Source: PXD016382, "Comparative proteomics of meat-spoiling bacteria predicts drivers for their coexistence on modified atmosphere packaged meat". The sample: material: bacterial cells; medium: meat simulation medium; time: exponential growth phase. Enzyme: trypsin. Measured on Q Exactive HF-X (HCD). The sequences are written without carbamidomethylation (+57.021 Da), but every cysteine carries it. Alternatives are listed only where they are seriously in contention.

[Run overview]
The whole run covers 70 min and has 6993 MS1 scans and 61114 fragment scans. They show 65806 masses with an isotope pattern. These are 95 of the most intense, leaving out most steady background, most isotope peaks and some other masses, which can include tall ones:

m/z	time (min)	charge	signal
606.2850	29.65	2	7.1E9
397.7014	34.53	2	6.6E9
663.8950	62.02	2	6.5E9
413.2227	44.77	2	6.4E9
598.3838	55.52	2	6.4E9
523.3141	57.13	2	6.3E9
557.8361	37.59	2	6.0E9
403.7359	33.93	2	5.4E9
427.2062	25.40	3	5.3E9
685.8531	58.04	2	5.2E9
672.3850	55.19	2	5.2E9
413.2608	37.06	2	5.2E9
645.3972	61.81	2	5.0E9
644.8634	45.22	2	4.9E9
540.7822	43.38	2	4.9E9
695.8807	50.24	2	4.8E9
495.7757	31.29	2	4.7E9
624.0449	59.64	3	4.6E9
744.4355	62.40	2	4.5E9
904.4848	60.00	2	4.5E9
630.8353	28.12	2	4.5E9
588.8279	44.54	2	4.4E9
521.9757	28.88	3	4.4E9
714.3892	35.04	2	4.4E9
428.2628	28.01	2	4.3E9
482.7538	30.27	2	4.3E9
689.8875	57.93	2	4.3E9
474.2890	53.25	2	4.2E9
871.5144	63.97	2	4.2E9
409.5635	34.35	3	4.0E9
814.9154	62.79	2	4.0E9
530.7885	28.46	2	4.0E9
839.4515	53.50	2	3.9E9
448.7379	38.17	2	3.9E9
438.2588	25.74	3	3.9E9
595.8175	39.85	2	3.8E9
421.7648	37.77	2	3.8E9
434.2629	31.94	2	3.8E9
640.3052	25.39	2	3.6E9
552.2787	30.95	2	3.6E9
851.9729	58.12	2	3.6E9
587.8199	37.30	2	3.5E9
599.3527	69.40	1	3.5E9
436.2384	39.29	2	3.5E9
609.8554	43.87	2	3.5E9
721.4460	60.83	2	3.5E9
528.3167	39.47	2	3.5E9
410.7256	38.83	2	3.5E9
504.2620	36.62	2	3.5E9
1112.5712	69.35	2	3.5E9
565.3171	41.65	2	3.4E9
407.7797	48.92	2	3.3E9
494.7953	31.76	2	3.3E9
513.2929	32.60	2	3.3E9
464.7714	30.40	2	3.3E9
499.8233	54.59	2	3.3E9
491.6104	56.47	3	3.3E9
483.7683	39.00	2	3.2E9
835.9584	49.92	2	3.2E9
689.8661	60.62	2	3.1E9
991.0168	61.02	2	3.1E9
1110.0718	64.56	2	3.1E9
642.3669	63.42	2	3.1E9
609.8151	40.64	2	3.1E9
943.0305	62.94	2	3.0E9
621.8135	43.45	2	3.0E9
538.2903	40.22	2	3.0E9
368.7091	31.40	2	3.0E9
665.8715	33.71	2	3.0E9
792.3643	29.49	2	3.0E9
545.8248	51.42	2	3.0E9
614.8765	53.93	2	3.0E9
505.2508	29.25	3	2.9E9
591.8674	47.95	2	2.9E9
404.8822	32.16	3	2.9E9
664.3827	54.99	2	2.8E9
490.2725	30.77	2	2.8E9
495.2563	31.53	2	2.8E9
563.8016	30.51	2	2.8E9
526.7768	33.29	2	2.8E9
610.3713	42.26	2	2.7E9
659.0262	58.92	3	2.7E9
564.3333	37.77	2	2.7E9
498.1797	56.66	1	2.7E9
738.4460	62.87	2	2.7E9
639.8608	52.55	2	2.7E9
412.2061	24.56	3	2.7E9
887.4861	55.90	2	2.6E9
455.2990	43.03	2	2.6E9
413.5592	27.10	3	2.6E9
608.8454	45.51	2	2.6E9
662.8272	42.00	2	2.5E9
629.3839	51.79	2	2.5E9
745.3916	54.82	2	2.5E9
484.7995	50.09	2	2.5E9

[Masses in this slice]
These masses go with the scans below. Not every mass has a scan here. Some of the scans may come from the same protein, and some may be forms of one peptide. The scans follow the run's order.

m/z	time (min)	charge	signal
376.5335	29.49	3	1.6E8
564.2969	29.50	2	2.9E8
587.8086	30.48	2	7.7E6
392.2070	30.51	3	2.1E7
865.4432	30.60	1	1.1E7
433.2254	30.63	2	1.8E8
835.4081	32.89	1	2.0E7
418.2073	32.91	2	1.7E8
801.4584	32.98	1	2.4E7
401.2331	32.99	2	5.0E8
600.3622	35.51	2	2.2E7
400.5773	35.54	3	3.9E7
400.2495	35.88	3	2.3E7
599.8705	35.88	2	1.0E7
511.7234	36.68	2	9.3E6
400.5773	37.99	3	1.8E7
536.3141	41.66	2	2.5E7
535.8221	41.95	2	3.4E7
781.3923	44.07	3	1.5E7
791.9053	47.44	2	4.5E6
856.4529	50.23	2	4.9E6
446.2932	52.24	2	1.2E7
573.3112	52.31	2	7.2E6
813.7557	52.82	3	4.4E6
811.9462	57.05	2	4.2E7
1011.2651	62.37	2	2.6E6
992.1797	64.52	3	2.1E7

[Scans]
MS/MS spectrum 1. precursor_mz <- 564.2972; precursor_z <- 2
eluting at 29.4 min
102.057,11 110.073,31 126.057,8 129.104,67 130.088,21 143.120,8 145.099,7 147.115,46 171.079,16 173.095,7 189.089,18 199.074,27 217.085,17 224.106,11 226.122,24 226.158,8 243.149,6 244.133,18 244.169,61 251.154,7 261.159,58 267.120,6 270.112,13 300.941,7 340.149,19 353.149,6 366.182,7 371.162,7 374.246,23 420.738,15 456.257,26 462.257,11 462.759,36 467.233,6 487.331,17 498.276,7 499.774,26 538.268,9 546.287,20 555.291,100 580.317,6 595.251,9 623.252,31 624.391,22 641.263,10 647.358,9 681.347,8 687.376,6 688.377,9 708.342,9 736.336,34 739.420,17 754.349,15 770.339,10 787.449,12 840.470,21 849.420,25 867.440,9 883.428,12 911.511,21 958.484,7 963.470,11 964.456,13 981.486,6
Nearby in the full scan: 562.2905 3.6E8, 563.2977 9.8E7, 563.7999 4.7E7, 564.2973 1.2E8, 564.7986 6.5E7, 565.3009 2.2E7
Suggested sequence: ESATDHLINK, probability 0.99
Identified fragments: 555.291 is precursor-H2O 2+ | 129.104 is y1-H2O | 261.159 is y2 | 147.115 is y1 | 736.336 is b7-H2O | 110.073 is imm H | 623.252 is b6-H2O | 199.074 is b2-H2O | 499.774 is y9 2+ | 456.257 is y8 2+ | 849.420 is b8-H2O | 374.246 is y3 | 624.391 is y5 | 130.088 is y1-NH3 | 911.511 is y8 | 840.470 is y7 | 189.089 is a2 | 244.133 is y2-NH3 | 739.420 is y6 | 487.331 is y4 | 217.085 is b2 | 754.349 is b7 | 420.738 is y7 2+ | 964.456 is b9-NH3 | 270.112 is b3-H2O | 102.057 is a1 | 963.470 is b9-H2O | 641.263 is b6 | 867.440 is b8 | 145.099 is internal AT-CO | 366.182 is internal DHL | 173.095 is internal AT | 371.162 is b4-H2O | 251.154 is internal HL | 467.233 is internal TDHL | 981.486 is b9 | 243.149 is y2-H2O

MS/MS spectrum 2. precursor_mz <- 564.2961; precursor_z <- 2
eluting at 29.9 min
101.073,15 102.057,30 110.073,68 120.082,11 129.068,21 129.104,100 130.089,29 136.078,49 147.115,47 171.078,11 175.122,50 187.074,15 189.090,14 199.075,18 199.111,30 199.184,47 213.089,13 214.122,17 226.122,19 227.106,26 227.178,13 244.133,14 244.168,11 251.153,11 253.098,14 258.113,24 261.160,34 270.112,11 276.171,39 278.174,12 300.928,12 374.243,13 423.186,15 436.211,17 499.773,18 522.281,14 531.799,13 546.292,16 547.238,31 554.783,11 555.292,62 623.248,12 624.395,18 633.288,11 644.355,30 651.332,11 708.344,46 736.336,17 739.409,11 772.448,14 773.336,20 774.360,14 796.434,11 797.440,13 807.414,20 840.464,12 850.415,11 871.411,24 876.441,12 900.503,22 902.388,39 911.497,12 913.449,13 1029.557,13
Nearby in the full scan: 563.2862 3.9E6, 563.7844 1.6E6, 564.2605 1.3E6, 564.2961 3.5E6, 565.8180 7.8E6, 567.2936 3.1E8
The same precursor as scan 1 and at about the same time. Shared peaks include that scan's y1, y2, y3, y5, y6, y7, y8 and y9 2+.
Suggested sequence: ESATDHLINK, probability 0.99
Identified fragments: 129.104 is y1-H2O | 110.073 is imm H | 555.292 is precursor-H2O 2+ | 147.115 is y1 | 261.160 is y2 | 102.057 is a1 | 130.089 is y1-NH3 | 199.075 is b2-H2O | 499.773 is y9 2+ | 624.395 is y5 | 736.336 is b7-H2O | 244.133 is y2-NH3 | 189.090 is a2 | 374.243 is y3 | 840.464 is y7 | 623.248 is b6-H2O | 911.497 is y8 | 270.112 is b3-H2O | 739.409 is y6

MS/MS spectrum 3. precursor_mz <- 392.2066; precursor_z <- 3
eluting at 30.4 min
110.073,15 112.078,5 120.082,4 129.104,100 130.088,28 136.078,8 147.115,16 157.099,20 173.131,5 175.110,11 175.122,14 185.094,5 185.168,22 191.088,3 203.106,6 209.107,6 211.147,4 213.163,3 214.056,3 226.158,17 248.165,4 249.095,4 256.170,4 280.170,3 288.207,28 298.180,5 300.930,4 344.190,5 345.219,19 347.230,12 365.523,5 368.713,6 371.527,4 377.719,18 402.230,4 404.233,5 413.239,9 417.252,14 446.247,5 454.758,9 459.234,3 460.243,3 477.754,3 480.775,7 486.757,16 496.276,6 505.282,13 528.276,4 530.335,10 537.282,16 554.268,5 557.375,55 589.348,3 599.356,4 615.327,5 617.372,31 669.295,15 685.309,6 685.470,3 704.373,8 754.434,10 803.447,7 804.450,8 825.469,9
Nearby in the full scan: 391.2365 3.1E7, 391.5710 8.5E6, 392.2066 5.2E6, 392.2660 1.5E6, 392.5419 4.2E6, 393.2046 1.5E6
Suggested sequence: TTM(ox)AHSLELR, probability 0.99
Identified fragments: 617.372 is y5 | 288.207 is y2 | 377.719 is y6 2+ | 486.757 is y8 2+ | 537.282 is y9 2+ | 110.073 is imm H | 417.252 is y3 | 175.122 is y1 | 505.282 is y9-CH4SO 2+ | 175.110 is a2 | 530.335 is y4 | 754.434 is y6 | 413.239 is y7 2+ | 454.758 is y8-CH4SO 2+ | 825.469 is y7 | 203.106 is b2 | 368.713 is y6-H2O 2+ | 185.094 is b2-H2O | 404.233 is y7-H2O 2+ | 528.276 is y9-H2O 2+ | 599.356 is y5-H2O | 477.754 is y8-H2O 2+

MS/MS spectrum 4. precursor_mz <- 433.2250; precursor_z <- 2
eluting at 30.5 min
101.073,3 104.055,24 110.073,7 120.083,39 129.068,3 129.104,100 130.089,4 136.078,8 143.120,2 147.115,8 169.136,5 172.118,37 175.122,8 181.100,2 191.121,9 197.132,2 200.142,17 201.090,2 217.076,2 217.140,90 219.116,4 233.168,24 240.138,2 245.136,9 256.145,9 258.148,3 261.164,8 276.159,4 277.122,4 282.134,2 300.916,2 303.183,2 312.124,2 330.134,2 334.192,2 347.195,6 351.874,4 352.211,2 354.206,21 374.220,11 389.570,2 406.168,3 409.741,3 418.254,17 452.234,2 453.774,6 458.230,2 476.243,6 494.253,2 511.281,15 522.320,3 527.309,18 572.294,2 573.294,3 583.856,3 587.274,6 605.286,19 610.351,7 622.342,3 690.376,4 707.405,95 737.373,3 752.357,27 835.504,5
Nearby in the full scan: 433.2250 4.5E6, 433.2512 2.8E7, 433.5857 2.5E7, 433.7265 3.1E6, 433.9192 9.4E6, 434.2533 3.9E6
Suggested sequence: IFEEAEK, probability 0.99
Identified fragments: 129.104 is y1-H2O | 120.083 is imm F | 752.357 is y6 | 233.168 is a2 | 605.286 is y5 | 147.115 is y1 | 261.164 is b2 | 347.195 is y3 | 587.274 is y5-H2O | 476.243 is y4 | 130.089 is y1-NH3 | 276.159 is y2 | 258.148 is y2-H2O | 406.168 is internal FEE | 312.124 is internal EEA-H2O | 330.134 is internal EEA | 458.230 is y4-H2O
Probably mixed in: MIFAKPVHAQR, charge 3, m/z 433.25; its peaks: 175.122 is y1 | 245.136 is b2 | 303.183 is y2 | 374.220 is y3 | 511.281 is y4 | 610.351 is y5 | 707.405 is y6 | 835.504 is y7

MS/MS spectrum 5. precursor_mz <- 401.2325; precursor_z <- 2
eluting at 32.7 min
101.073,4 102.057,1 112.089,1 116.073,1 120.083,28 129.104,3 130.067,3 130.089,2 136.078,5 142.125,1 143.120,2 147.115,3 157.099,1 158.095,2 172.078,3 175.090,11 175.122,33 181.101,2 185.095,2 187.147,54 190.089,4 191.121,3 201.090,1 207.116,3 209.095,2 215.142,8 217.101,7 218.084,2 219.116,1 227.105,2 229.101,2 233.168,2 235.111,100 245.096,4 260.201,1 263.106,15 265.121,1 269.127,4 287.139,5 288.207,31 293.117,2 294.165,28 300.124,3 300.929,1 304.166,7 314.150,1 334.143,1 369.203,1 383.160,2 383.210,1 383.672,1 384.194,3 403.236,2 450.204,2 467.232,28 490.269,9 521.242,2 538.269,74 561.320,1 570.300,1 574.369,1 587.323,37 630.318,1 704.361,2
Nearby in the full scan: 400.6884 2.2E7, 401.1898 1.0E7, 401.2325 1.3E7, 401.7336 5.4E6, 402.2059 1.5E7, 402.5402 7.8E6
Suggested sequence: TLPSDIR, probability 0.99
Identified fragments: 187.147 is a2 | 587.323 is y5 | 175.122 is y1 | 288.207 is y2 | 294.165 is y5 2+ | 490.269 is y4 | 215.142 is b2 | 300.124 is internal PSD | 403.236 is y3 | 158.095 is y1-NH3 | 112.089 is imm R-NH3 | 570.300 is y5-NH3

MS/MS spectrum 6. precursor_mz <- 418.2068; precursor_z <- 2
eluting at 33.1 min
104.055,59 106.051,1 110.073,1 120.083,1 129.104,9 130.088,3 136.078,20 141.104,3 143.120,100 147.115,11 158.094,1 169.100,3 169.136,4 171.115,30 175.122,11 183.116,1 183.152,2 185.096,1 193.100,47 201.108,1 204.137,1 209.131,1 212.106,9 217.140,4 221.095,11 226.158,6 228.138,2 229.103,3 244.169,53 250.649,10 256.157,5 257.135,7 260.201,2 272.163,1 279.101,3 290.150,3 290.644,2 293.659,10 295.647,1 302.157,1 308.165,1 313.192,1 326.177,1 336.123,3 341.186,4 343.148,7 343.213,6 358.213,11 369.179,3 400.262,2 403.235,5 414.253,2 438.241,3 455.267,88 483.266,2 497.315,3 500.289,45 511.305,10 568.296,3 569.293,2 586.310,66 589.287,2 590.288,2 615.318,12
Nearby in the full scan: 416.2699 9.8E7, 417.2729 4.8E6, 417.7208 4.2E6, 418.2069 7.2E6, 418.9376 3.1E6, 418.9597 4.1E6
Suggested sequence: GYDPIDR, probability 0.98
Identified fragments: 193.100 is a2 | 500.289 is y4 | 136.078 is imm Y | 615.318 is y5 | 175.122 is y1 | 221.095 is b2 | 250.649 is y4 2+ | 403.235 is y3 | 336.123 is b3 | 290.150 is y2 | 483.266 is y4-NH3 | 308.165 is y5 2+ | 326.177 is internal DPI | 158.094 is y1-NH3

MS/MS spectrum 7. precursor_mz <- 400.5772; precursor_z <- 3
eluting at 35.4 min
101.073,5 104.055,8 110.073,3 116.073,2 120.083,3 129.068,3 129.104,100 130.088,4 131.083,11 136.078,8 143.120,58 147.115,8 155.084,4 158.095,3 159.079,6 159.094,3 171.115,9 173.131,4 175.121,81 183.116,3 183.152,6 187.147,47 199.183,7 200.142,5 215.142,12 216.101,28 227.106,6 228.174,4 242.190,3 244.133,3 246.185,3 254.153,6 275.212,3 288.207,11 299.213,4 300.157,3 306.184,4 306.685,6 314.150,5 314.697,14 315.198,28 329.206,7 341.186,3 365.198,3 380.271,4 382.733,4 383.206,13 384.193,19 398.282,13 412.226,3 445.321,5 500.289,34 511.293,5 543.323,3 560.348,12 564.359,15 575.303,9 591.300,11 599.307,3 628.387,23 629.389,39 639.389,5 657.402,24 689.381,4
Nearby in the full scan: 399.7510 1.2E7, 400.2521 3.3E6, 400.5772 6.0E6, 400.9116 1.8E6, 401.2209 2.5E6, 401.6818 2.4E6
Suggested sequence: TLTNLPN(deam)GLKK, probability 0.90
Identified fragments: 129.104 is y1-H2O | 187.147 is a2 | 657.402 is y6 | 560.348 is y5 | 215.142 is b2 | 147.115 is y1 | 329.206 is y6 2+ | 445.321 is y4 | 130.088 is y1-NH3 | 412.226 is b4-H2O | 275.212 is y2 | 543.323 is b5

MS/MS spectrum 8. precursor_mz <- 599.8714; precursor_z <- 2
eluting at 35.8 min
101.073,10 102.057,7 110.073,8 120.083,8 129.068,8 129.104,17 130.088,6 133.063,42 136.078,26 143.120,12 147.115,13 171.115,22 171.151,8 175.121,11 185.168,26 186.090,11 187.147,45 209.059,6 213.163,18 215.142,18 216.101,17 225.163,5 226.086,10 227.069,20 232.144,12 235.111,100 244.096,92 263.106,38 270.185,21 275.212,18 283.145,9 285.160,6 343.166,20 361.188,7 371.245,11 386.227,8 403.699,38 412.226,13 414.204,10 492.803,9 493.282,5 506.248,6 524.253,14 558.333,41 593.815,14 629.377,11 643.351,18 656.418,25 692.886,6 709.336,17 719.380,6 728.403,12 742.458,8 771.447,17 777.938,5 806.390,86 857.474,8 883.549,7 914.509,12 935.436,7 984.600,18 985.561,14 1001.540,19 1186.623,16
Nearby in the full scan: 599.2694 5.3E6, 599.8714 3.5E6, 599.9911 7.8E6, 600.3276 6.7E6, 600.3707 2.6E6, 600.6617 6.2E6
Relative to scan 7, this peptide measures about 0.98 Da lighter. The peaks in common include that scan's b2, y1 and y2. Moved by the same mass: that scan's y6 to 656.418.
Suggested sequence: TLTNLPNGLKK, probability 0.90
Identified fragments: 187.147 is a2 | 656.418 is y6 | 215.142 is b2 | 984.600 is y9 | 275.212 is y2 | 129.104 is y1-H2O | 412.226 is b4-H2O | 147.115 is y1 | 492.803 is y9 2+ | 883.549 is y8 | 130.088 is y1-NH3
Probably mixed in: DFEPGQYEGR, charge 2, m/z 599.27; its peaks: 175.121 is y1 | 232.144 is y2 | 263.106 is b2 | 361.188 is y3 | 524.253 is y4 | 709.336 is y6 | 806.390 is y7 | 935.436 is y8

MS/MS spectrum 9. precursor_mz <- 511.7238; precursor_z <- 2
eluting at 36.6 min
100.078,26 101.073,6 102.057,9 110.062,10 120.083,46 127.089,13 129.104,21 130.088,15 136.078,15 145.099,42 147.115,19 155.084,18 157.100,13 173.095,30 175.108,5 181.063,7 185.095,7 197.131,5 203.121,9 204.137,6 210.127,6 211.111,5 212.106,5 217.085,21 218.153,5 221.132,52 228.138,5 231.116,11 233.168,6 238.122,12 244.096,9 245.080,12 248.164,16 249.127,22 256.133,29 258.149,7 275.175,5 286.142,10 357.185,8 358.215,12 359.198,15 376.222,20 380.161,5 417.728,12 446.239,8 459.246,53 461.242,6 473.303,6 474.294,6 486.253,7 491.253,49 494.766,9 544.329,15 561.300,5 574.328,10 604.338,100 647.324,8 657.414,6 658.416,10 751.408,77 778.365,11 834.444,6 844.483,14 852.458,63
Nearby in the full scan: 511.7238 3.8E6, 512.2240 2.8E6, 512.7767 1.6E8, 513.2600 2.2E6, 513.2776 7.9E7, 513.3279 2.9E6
Suggested sequence: DEMNEWAK, probability 0.90
Identified fragments: 129.104 is y1-H2O | 217.085 is a2 | 147.115 is y1 | 130.088 is y1-NH3 | 245.080 is b2 | 778.365 is y6 | 102.057 is imm E | 647.324 is y5 | 218.153 is y2

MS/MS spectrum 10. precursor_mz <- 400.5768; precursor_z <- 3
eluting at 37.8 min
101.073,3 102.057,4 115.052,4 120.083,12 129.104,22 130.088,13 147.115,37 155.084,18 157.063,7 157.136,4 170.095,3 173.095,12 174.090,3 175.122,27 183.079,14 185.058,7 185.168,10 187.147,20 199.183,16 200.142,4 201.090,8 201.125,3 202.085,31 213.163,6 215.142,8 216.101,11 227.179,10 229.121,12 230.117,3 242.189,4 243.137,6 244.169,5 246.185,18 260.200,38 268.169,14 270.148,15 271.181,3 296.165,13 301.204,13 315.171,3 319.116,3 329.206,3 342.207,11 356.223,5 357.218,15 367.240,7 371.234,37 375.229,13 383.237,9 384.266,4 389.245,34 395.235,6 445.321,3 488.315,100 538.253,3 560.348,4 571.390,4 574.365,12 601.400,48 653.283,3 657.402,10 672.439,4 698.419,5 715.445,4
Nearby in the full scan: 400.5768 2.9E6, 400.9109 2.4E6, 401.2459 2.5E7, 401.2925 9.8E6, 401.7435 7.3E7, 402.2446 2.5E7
Same precursor as scan 7, but 2 min later. Shared peaks include that scan's b2, y1, y4, y5, y6 and y6 2+.
Suggested sequence: TLTNLPN(deam)GLKK, probability 0.75
Identified fragments: 147.115 is y1 | 129.104 is y1-H2O | 187.147 is a2 | 130.088 is y1-NH3 | 657.402 is y6 | 215.142 is b2 | 560.348 is y5 | 329.206 is y6 2+ | 445.321 is y4

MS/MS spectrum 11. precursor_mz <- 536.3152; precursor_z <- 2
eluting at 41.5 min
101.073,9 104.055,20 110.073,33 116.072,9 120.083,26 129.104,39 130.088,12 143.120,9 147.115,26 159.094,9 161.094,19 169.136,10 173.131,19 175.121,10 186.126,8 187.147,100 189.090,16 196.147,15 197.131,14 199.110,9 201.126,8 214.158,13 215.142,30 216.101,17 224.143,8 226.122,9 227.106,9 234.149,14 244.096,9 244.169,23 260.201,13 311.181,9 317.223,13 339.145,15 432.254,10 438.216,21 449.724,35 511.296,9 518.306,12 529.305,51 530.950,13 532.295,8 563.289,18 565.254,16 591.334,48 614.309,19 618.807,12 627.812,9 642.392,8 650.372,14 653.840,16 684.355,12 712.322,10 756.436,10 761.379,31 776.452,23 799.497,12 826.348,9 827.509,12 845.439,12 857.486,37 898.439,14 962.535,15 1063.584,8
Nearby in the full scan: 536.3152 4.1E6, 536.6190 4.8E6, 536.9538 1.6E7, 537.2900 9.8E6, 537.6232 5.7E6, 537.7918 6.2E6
Against scan 7, the neutral mass is about 128.09 Da lighter. The peaks in common include scan 7's b2 and y1. Shifted by that mass: that scan's y4 to 317.223 (y3 here), y5 to 432.254 (y4 here), y6 to 529.305 (y5 here).
Suggested sequence: TLTNLPN(deam)GLK, probability 0.99
Identified fragments: 187.147 is a2 | 529.305 is y5 | 129.104 is y1-H2O | 857.486 is y8 | 215.142 is b2 | 147.115 is y1 | 197.131 is b2-H2O | 317.223 is y3 | 260.201 is y2 | 130.088 is y1-NH3 | 756.436 is y7 | 432.254 is y4 | 642.392 is y6

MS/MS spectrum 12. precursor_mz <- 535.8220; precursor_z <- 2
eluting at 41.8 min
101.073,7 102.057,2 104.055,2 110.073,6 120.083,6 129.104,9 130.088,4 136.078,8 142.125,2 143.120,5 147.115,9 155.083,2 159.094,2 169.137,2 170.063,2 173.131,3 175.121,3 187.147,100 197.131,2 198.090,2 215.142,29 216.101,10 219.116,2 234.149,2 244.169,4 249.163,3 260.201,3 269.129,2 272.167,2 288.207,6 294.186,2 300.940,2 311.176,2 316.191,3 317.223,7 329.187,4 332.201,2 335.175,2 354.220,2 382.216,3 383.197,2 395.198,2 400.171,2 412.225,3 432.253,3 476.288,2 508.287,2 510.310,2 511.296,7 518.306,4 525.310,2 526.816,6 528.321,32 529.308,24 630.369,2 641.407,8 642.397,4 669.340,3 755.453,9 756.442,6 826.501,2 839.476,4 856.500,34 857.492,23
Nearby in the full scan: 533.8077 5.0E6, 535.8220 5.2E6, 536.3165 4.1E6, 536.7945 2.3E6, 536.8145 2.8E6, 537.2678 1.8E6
Compared with scan 11, this peptide measures about 0.99 Da lighter. Shared peaks include that scan's b2, y1, y2 and y3. Moved by the same mass: that scan's y5 to 528.321, y6 to 641.407, y7 to 755.453, y8 to 856.500.
Suggested sequence: TLTNLPNGLK, probability 0.99
Identified fragments: 187.147 is a2 | 856.500 is y8 | 528.321 is y5 | 215.142 is b2 | 216.101 is internal TN | 147.115 is y1 | 755.453 is y7 | 129.104 is y1-H2O | 641.407 is y6 | 317.223 is y3 | 511.296 is y5-NH3 | 526.816 is precursor-H2O 2+ | 130.088 is y1-NH3 | 839.476 is y8-NH3 | 329.187 is internal LTN | 260.201 is y2 | 382.216 is internal LPNG | 316.191 is b3 | 412.225 is b4-H2O | 197.131 is b2-H2O | 311.176 is internal LTN-H2O | 525.310 is b5-H2O | 476.288 is y9-H2O 2+ | 198.090 is internal TN-H2O | 269.129 is internal PNG

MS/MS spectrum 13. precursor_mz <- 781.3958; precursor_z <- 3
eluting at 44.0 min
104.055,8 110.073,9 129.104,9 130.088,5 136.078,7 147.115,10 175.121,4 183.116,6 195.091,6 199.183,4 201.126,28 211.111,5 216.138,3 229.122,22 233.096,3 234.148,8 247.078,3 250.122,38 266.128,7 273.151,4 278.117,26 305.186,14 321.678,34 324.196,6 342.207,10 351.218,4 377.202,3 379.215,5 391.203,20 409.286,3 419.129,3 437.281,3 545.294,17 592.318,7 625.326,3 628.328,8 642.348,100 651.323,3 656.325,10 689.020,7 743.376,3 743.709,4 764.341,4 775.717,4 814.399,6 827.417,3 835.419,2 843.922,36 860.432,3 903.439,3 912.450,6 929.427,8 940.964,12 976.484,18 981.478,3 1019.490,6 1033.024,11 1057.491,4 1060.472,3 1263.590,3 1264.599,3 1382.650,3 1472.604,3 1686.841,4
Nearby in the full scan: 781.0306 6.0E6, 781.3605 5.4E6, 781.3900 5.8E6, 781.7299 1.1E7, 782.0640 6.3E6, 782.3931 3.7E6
Suggested sequence: NYLAGHPYQDVTRPFYDASK, probability 0.90
Identified fragments: 250.122 is a2 | 843.922 is y14 2+ | 201.126 is internal VT | 278.117 is b2 | 391.203 is b3 | 976.484 is y17 2+ | 305.186 is y3 | 940.964 is y16 2+ | 1033.024 is y18 2+ | 147.115 is y1 | 656.325 is b6 | 110.073 is imm H | 129.104 is y1-H2O | 234.148 is y2 | 628.328 is a6 | 136.078 is imm Y | 592.318 is y10 2+ | 266.128 is internal AGH | 689.020 is y18 3+ | 183.116 is internal VT-H2O | 912.450 is y15 2+ | 1019.490 is b17 2+ | 195.091 is internal GH | 130.088 is y1-NH3 | 379.215 is internal LAGH | 1686.841 is y14 | 775.717 is precursor-NH3 3+ | 743.709 is y19 3+ 13C | 903.439 is y15-H2O 2+ | 651.323 is y17 3+ | 216.138 is y2-H2O | 743.376 is y19 3+
Probably mixed in: EVLIEMHGNNGSMDGDPPAAMR, charge 3, m/z 781.03; its peaks: 175.121 is y1 | 229.122 is b2 | 342.207 is b3 | 377.202 is y3 | 545.294 is y5 | 642.348 is y6 | 814.399 is y8 | 929.427 is y9 | 1060.472 is y10

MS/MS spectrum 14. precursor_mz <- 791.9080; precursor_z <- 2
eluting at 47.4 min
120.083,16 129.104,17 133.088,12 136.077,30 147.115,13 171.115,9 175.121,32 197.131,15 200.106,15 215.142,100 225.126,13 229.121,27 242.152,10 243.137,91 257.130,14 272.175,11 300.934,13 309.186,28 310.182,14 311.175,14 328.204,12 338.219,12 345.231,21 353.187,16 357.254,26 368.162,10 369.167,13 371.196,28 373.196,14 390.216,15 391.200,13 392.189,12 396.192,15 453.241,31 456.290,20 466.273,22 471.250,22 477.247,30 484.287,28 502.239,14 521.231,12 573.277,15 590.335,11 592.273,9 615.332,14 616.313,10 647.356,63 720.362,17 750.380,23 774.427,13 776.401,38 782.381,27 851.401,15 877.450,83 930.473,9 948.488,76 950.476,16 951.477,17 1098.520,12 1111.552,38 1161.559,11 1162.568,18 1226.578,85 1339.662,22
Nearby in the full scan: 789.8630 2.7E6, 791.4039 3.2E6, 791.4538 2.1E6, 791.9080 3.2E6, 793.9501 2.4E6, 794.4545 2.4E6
Suggested sequence: EIIDYATEGLSSGAR as its M+1 isotope, probability 0.99
Identified fragments: 215.142 is a2 | 243.137 is b2 | 1226.578 is y12 | 877.450 is y9 | 948.488 is y10 | 647.356 is y7 | 1111.552 is y11 | 776.401 is y8 | 175.121 is y1 | 453.241 is b4-H2O | 477.247 is y5 | 136.077 is imm Y | 229.121 is internal ID | 1339.662 is y13 | 471.250 is b4 | 390.216 is y4 | 225.126 is b2-H2O | 392.189 is internal IDY | 590.335 is y6 | 930.473 is y10-H2O | 171.115 is internal GL

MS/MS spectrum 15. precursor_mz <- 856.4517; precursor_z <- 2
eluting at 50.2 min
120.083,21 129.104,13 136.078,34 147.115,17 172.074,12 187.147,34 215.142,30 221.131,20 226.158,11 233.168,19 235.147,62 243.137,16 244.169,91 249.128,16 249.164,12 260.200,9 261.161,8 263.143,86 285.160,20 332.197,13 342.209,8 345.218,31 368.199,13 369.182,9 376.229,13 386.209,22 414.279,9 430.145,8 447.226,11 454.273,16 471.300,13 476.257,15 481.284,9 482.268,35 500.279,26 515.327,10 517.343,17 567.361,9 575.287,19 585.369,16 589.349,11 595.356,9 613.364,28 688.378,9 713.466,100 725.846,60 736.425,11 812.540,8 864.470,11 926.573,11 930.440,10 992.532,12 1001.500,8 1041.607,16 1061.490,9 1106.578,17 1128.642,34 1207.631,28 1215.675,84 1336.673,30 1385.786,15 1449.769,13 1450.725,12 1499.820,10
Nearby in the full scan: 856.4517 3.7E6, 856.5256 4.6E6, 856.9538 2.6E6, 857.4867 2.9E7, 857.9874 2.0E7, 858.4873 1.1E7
Suggested sequence: VYIETNQQFLMTPK, probability 0.99
Identified fragments: 244.169 is y2 | 263.143 is b2 | 235.147 is a2 | 136.078 is imm Y | 345.218 is y3 | 1336.673 is y11 | 1207.631 is y10 | 120.083 is imm F | 1106.578 is y9 | 147.115 is y1 | 476.257 is y4 | 129.104 is y1-H2O | 376.229 is b3 | 1449.769 is y12 | 1450.725 is b12-H2O | 992.532 is y8 | 226.158 is y2-H2O | 864.470 is y7 | 589.349 is y5

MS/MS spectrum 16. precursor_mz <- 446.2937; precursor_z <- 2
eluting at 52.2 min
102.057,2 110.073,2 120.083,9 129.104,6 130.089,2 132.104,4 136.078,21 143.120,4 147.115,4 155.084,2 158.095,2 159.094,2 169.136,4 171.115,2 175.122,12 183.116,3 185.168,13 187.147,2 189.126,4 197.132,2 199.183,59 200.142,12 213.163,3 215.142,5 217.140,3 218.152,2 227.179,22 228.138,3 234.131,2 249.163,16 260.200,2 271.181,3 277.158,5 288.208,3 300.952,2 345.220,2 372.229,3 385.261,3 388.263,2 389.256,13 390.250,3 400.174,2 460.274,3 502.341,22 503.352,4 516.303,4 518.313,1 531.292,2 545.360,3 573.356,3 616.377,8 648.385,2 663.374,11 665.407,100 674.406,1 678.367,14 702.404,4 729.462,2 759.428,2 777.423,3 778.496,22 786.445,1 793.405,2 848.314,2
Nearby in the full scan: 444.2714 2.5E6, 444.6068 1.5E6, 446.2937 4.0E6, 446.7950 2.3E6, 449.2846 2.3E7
Suggested sequence: ILYLTLR, probability 0.90; LLYITLR, probability 0.10
Identified fragments for the first candidate: 665.407 is y5 | 199.183 is a2 | 778.496 is y6 | 227.179 is b2 | 502.341 is y4 | 136.078 is imm Y | 249.163 is internal LY-CO | 389.256 is y3 | 175.122 is y1 | 277.158 is internal LY | 215.142 is internal LT | 372.229 is b3-H2O | 288.208 is y2 | 271.181 is y2-NH3 | 648.385 is y5-NH3 | 197.132 is internal LT-H2O | 187.147 is internal LT-CO | 158.095 is y1-NH3

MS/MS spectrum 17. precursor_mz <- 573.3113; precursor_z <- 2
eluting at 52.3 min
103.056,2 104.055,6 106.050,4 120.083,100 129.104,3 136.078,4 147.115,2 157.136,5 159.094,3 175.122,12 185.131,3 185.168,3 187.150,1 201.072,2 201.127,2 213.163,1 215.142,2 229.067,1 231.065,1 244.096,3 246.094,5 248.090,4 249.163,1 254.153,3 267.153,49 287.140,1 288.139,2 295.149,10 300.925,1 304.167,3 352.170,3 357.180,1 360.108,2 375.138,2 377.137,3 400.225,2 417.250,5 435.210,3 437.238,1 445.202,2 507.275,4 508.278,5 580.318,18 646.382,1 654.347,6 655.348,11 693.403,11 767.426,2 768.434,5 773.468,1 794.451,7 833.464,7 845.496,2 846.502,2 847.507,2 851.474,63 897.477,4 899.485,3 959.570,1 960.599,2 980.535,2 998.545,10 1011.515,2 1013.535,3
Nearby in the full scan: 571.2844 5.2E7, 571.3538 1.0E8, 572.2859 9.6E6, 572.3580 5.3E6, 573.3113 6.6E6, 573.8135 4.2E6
Suggested sequence: FFGTIYIER, probability 0.99
Identified fragments: 120.083 is imm F | 851.474 is y7 | 267.153 is a2 | 580.318 is y4 | 175.122 is y1 | 693.403 is y5 | 998.545 is y8 | 295.149 is b2 | 833.464 is y7-H2O | 794.451 is y6 | 417.250 is y3 | 136.078 is imm Y | 352.170 is b3 | 435.210 is b4-H2O | 304.167 is y2 | 215.142 is internal TI | 980.535 is y8-H2O | 400.225 is y3-NH3 | 287.140 is y2-NH3

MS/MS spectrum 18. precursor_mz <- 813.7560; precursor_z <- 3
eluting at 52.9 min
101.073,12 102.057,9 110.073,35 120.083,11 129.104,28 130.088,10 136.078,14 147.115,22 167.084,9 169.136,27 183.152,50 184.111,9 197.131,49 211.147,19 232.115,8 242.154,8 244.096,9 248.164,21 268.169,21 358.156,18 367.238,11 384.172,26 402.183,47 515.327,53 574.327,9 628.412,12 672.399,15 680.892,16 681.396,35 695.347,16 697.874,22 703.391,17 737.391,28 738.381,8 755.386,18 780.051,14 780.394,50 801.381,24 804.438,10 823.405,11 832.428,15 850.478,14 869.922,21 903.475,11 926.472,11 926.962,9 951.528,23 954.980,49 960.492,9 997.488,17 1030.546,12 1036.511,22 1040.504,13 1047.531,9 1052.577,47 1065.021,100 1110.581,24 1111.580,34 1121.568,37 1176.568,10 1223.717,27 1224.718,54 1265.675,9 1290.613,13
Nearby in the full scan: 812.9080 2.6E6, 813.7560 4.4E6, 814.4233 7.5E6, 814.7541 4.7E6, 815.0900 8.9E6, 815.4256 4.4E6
Suggested sequence: VPIGYGINDDSYLVFENNRPR as its M+1 isotope, probability 0.90
Identified fragments: 1065.021 is y18 2+ | 780.394 is y20 3+ | 197.131 is b2 | 954.980 is y16 2+ | 1121.568 is y19 2+ | 169.136 is a2 | 697.874 is y11 2+ | 1036.511 is y17 2+ | 268.169 is internal PIG | 869.922 is y14 2+ | 755.386 is y12 2+ | 136.078 is imm Y | 367.238 is b4 | 926.472 is y15 2+ | 120.083 is imm F | 102.057 is imm E

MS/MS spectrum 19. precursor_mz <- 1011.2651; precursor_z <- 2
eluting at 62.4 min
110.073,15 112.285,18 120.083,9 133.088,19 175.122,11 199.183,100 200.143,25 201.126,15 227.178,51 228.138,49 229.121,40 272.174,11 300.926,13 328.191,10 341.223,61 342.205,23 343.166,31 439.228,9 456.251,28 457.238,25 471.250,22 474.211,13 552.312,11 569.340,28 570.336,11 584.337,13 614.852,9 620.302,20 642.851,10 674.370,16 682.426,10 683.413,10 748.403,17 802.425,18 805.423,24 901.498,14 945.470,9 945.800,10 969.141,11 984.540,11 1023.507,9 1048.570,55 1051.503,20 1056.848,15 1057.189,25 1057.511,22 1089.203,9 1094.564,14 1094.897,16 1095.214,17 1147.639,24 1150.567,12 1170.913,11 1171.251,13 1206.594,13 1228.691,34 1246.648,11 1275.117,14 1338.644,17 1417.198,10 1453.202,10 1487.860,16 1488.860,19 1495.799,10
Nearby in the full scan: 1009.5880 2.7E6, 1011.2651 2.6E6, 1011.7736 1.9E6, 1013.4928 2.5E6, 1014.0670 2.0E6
Suggested sequence: unidentified

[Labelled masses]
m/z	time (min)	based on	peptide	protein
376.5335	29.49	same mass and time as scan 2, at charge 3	ESATDHLINK	asnB
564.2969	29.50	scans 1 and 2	ESATDHLINK	asnB
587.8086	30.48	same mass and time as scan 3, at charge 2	TTM(ox)AHSLELR	asnB
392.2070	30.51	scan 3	TTM(ox)AHSLELR	asnB
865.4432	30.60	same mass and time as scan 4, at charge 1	IFEEAEK	asnB
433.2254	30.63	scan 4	IFEEAEK	asnB
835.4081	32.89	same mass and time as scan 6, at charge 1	GYDPIDR	asnB
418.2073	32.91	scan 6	GYDPIDR	asnB
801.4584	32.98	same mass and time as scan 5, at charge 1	TLPSDIR	asnB
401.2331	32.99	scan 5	TLPSDIR	asnB
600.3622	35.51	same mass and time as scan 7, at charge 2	TLTNLPN(deam)GLKK	asnB
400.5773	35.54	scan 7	TLTNLPN(deam)GLKK	asnB
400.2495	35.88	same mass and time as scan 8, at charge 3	TLTNLPNGLKK	asnB
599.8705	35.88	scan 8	TLTNLPNGLKK	asnB
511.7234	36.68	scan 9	DEMNEWAK	asnB
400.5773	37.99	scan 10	TLTNLPN(deam)GLKK (uncertain)	asnB, if the peptide is right
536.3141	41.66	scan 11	TLTNLPN(deam)GLK	asnB
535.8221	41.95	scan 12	TLTNLPNGLK	asnB
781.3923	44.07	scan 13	NYLAGHPYQDVTRPFYDASK	asnB
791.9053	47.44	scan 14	EIIDYATEGLSSGAR as its M+1 isotope	Peptidase S51 dipeptidase E (A0A5F0MFH6)
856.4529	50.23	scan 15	VYIETNQQFLMTPK	asnB
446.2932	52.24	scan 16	ILYLTLR	Peptidase S51 dipeptidase E (A0A5F0MFH6)
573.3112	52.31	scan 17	FFGTIYIER	Peptidase S51 dipeptidase E (A0A5F0MFH6)
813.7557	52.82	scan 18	VPIGYGINDDSYLVFENNRPR as its M+1 isotope	Peptidase S51 dipeptidase E (A0A5F0MFH6)
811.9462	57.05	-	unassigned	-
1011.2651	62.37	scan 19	unassigned	-
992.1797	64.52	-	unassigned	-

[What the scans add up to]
- Scans 1, 2, 3, 4, 5, 6, 7, 8, 9, 11, 12, 13 and 15: 10 peptides of asparagine synthase (glutamine-hydrolyzing) (asnB, A0AAW8RFJ6). These scans cover residues 384-394, 430-436, 442-468, 489-498, 512-518, 558-565, 570-579 and 612-625 of its 625 residues. Scan 10 may belong here too.
- Scans 14, 16, 17 and 18: 4 peptides of Peptidase S51 dipeptidase E (CKN69_06785, A0A5F0MFH6). These scans cover residues 21-42 and 182-211 of its 220 residues.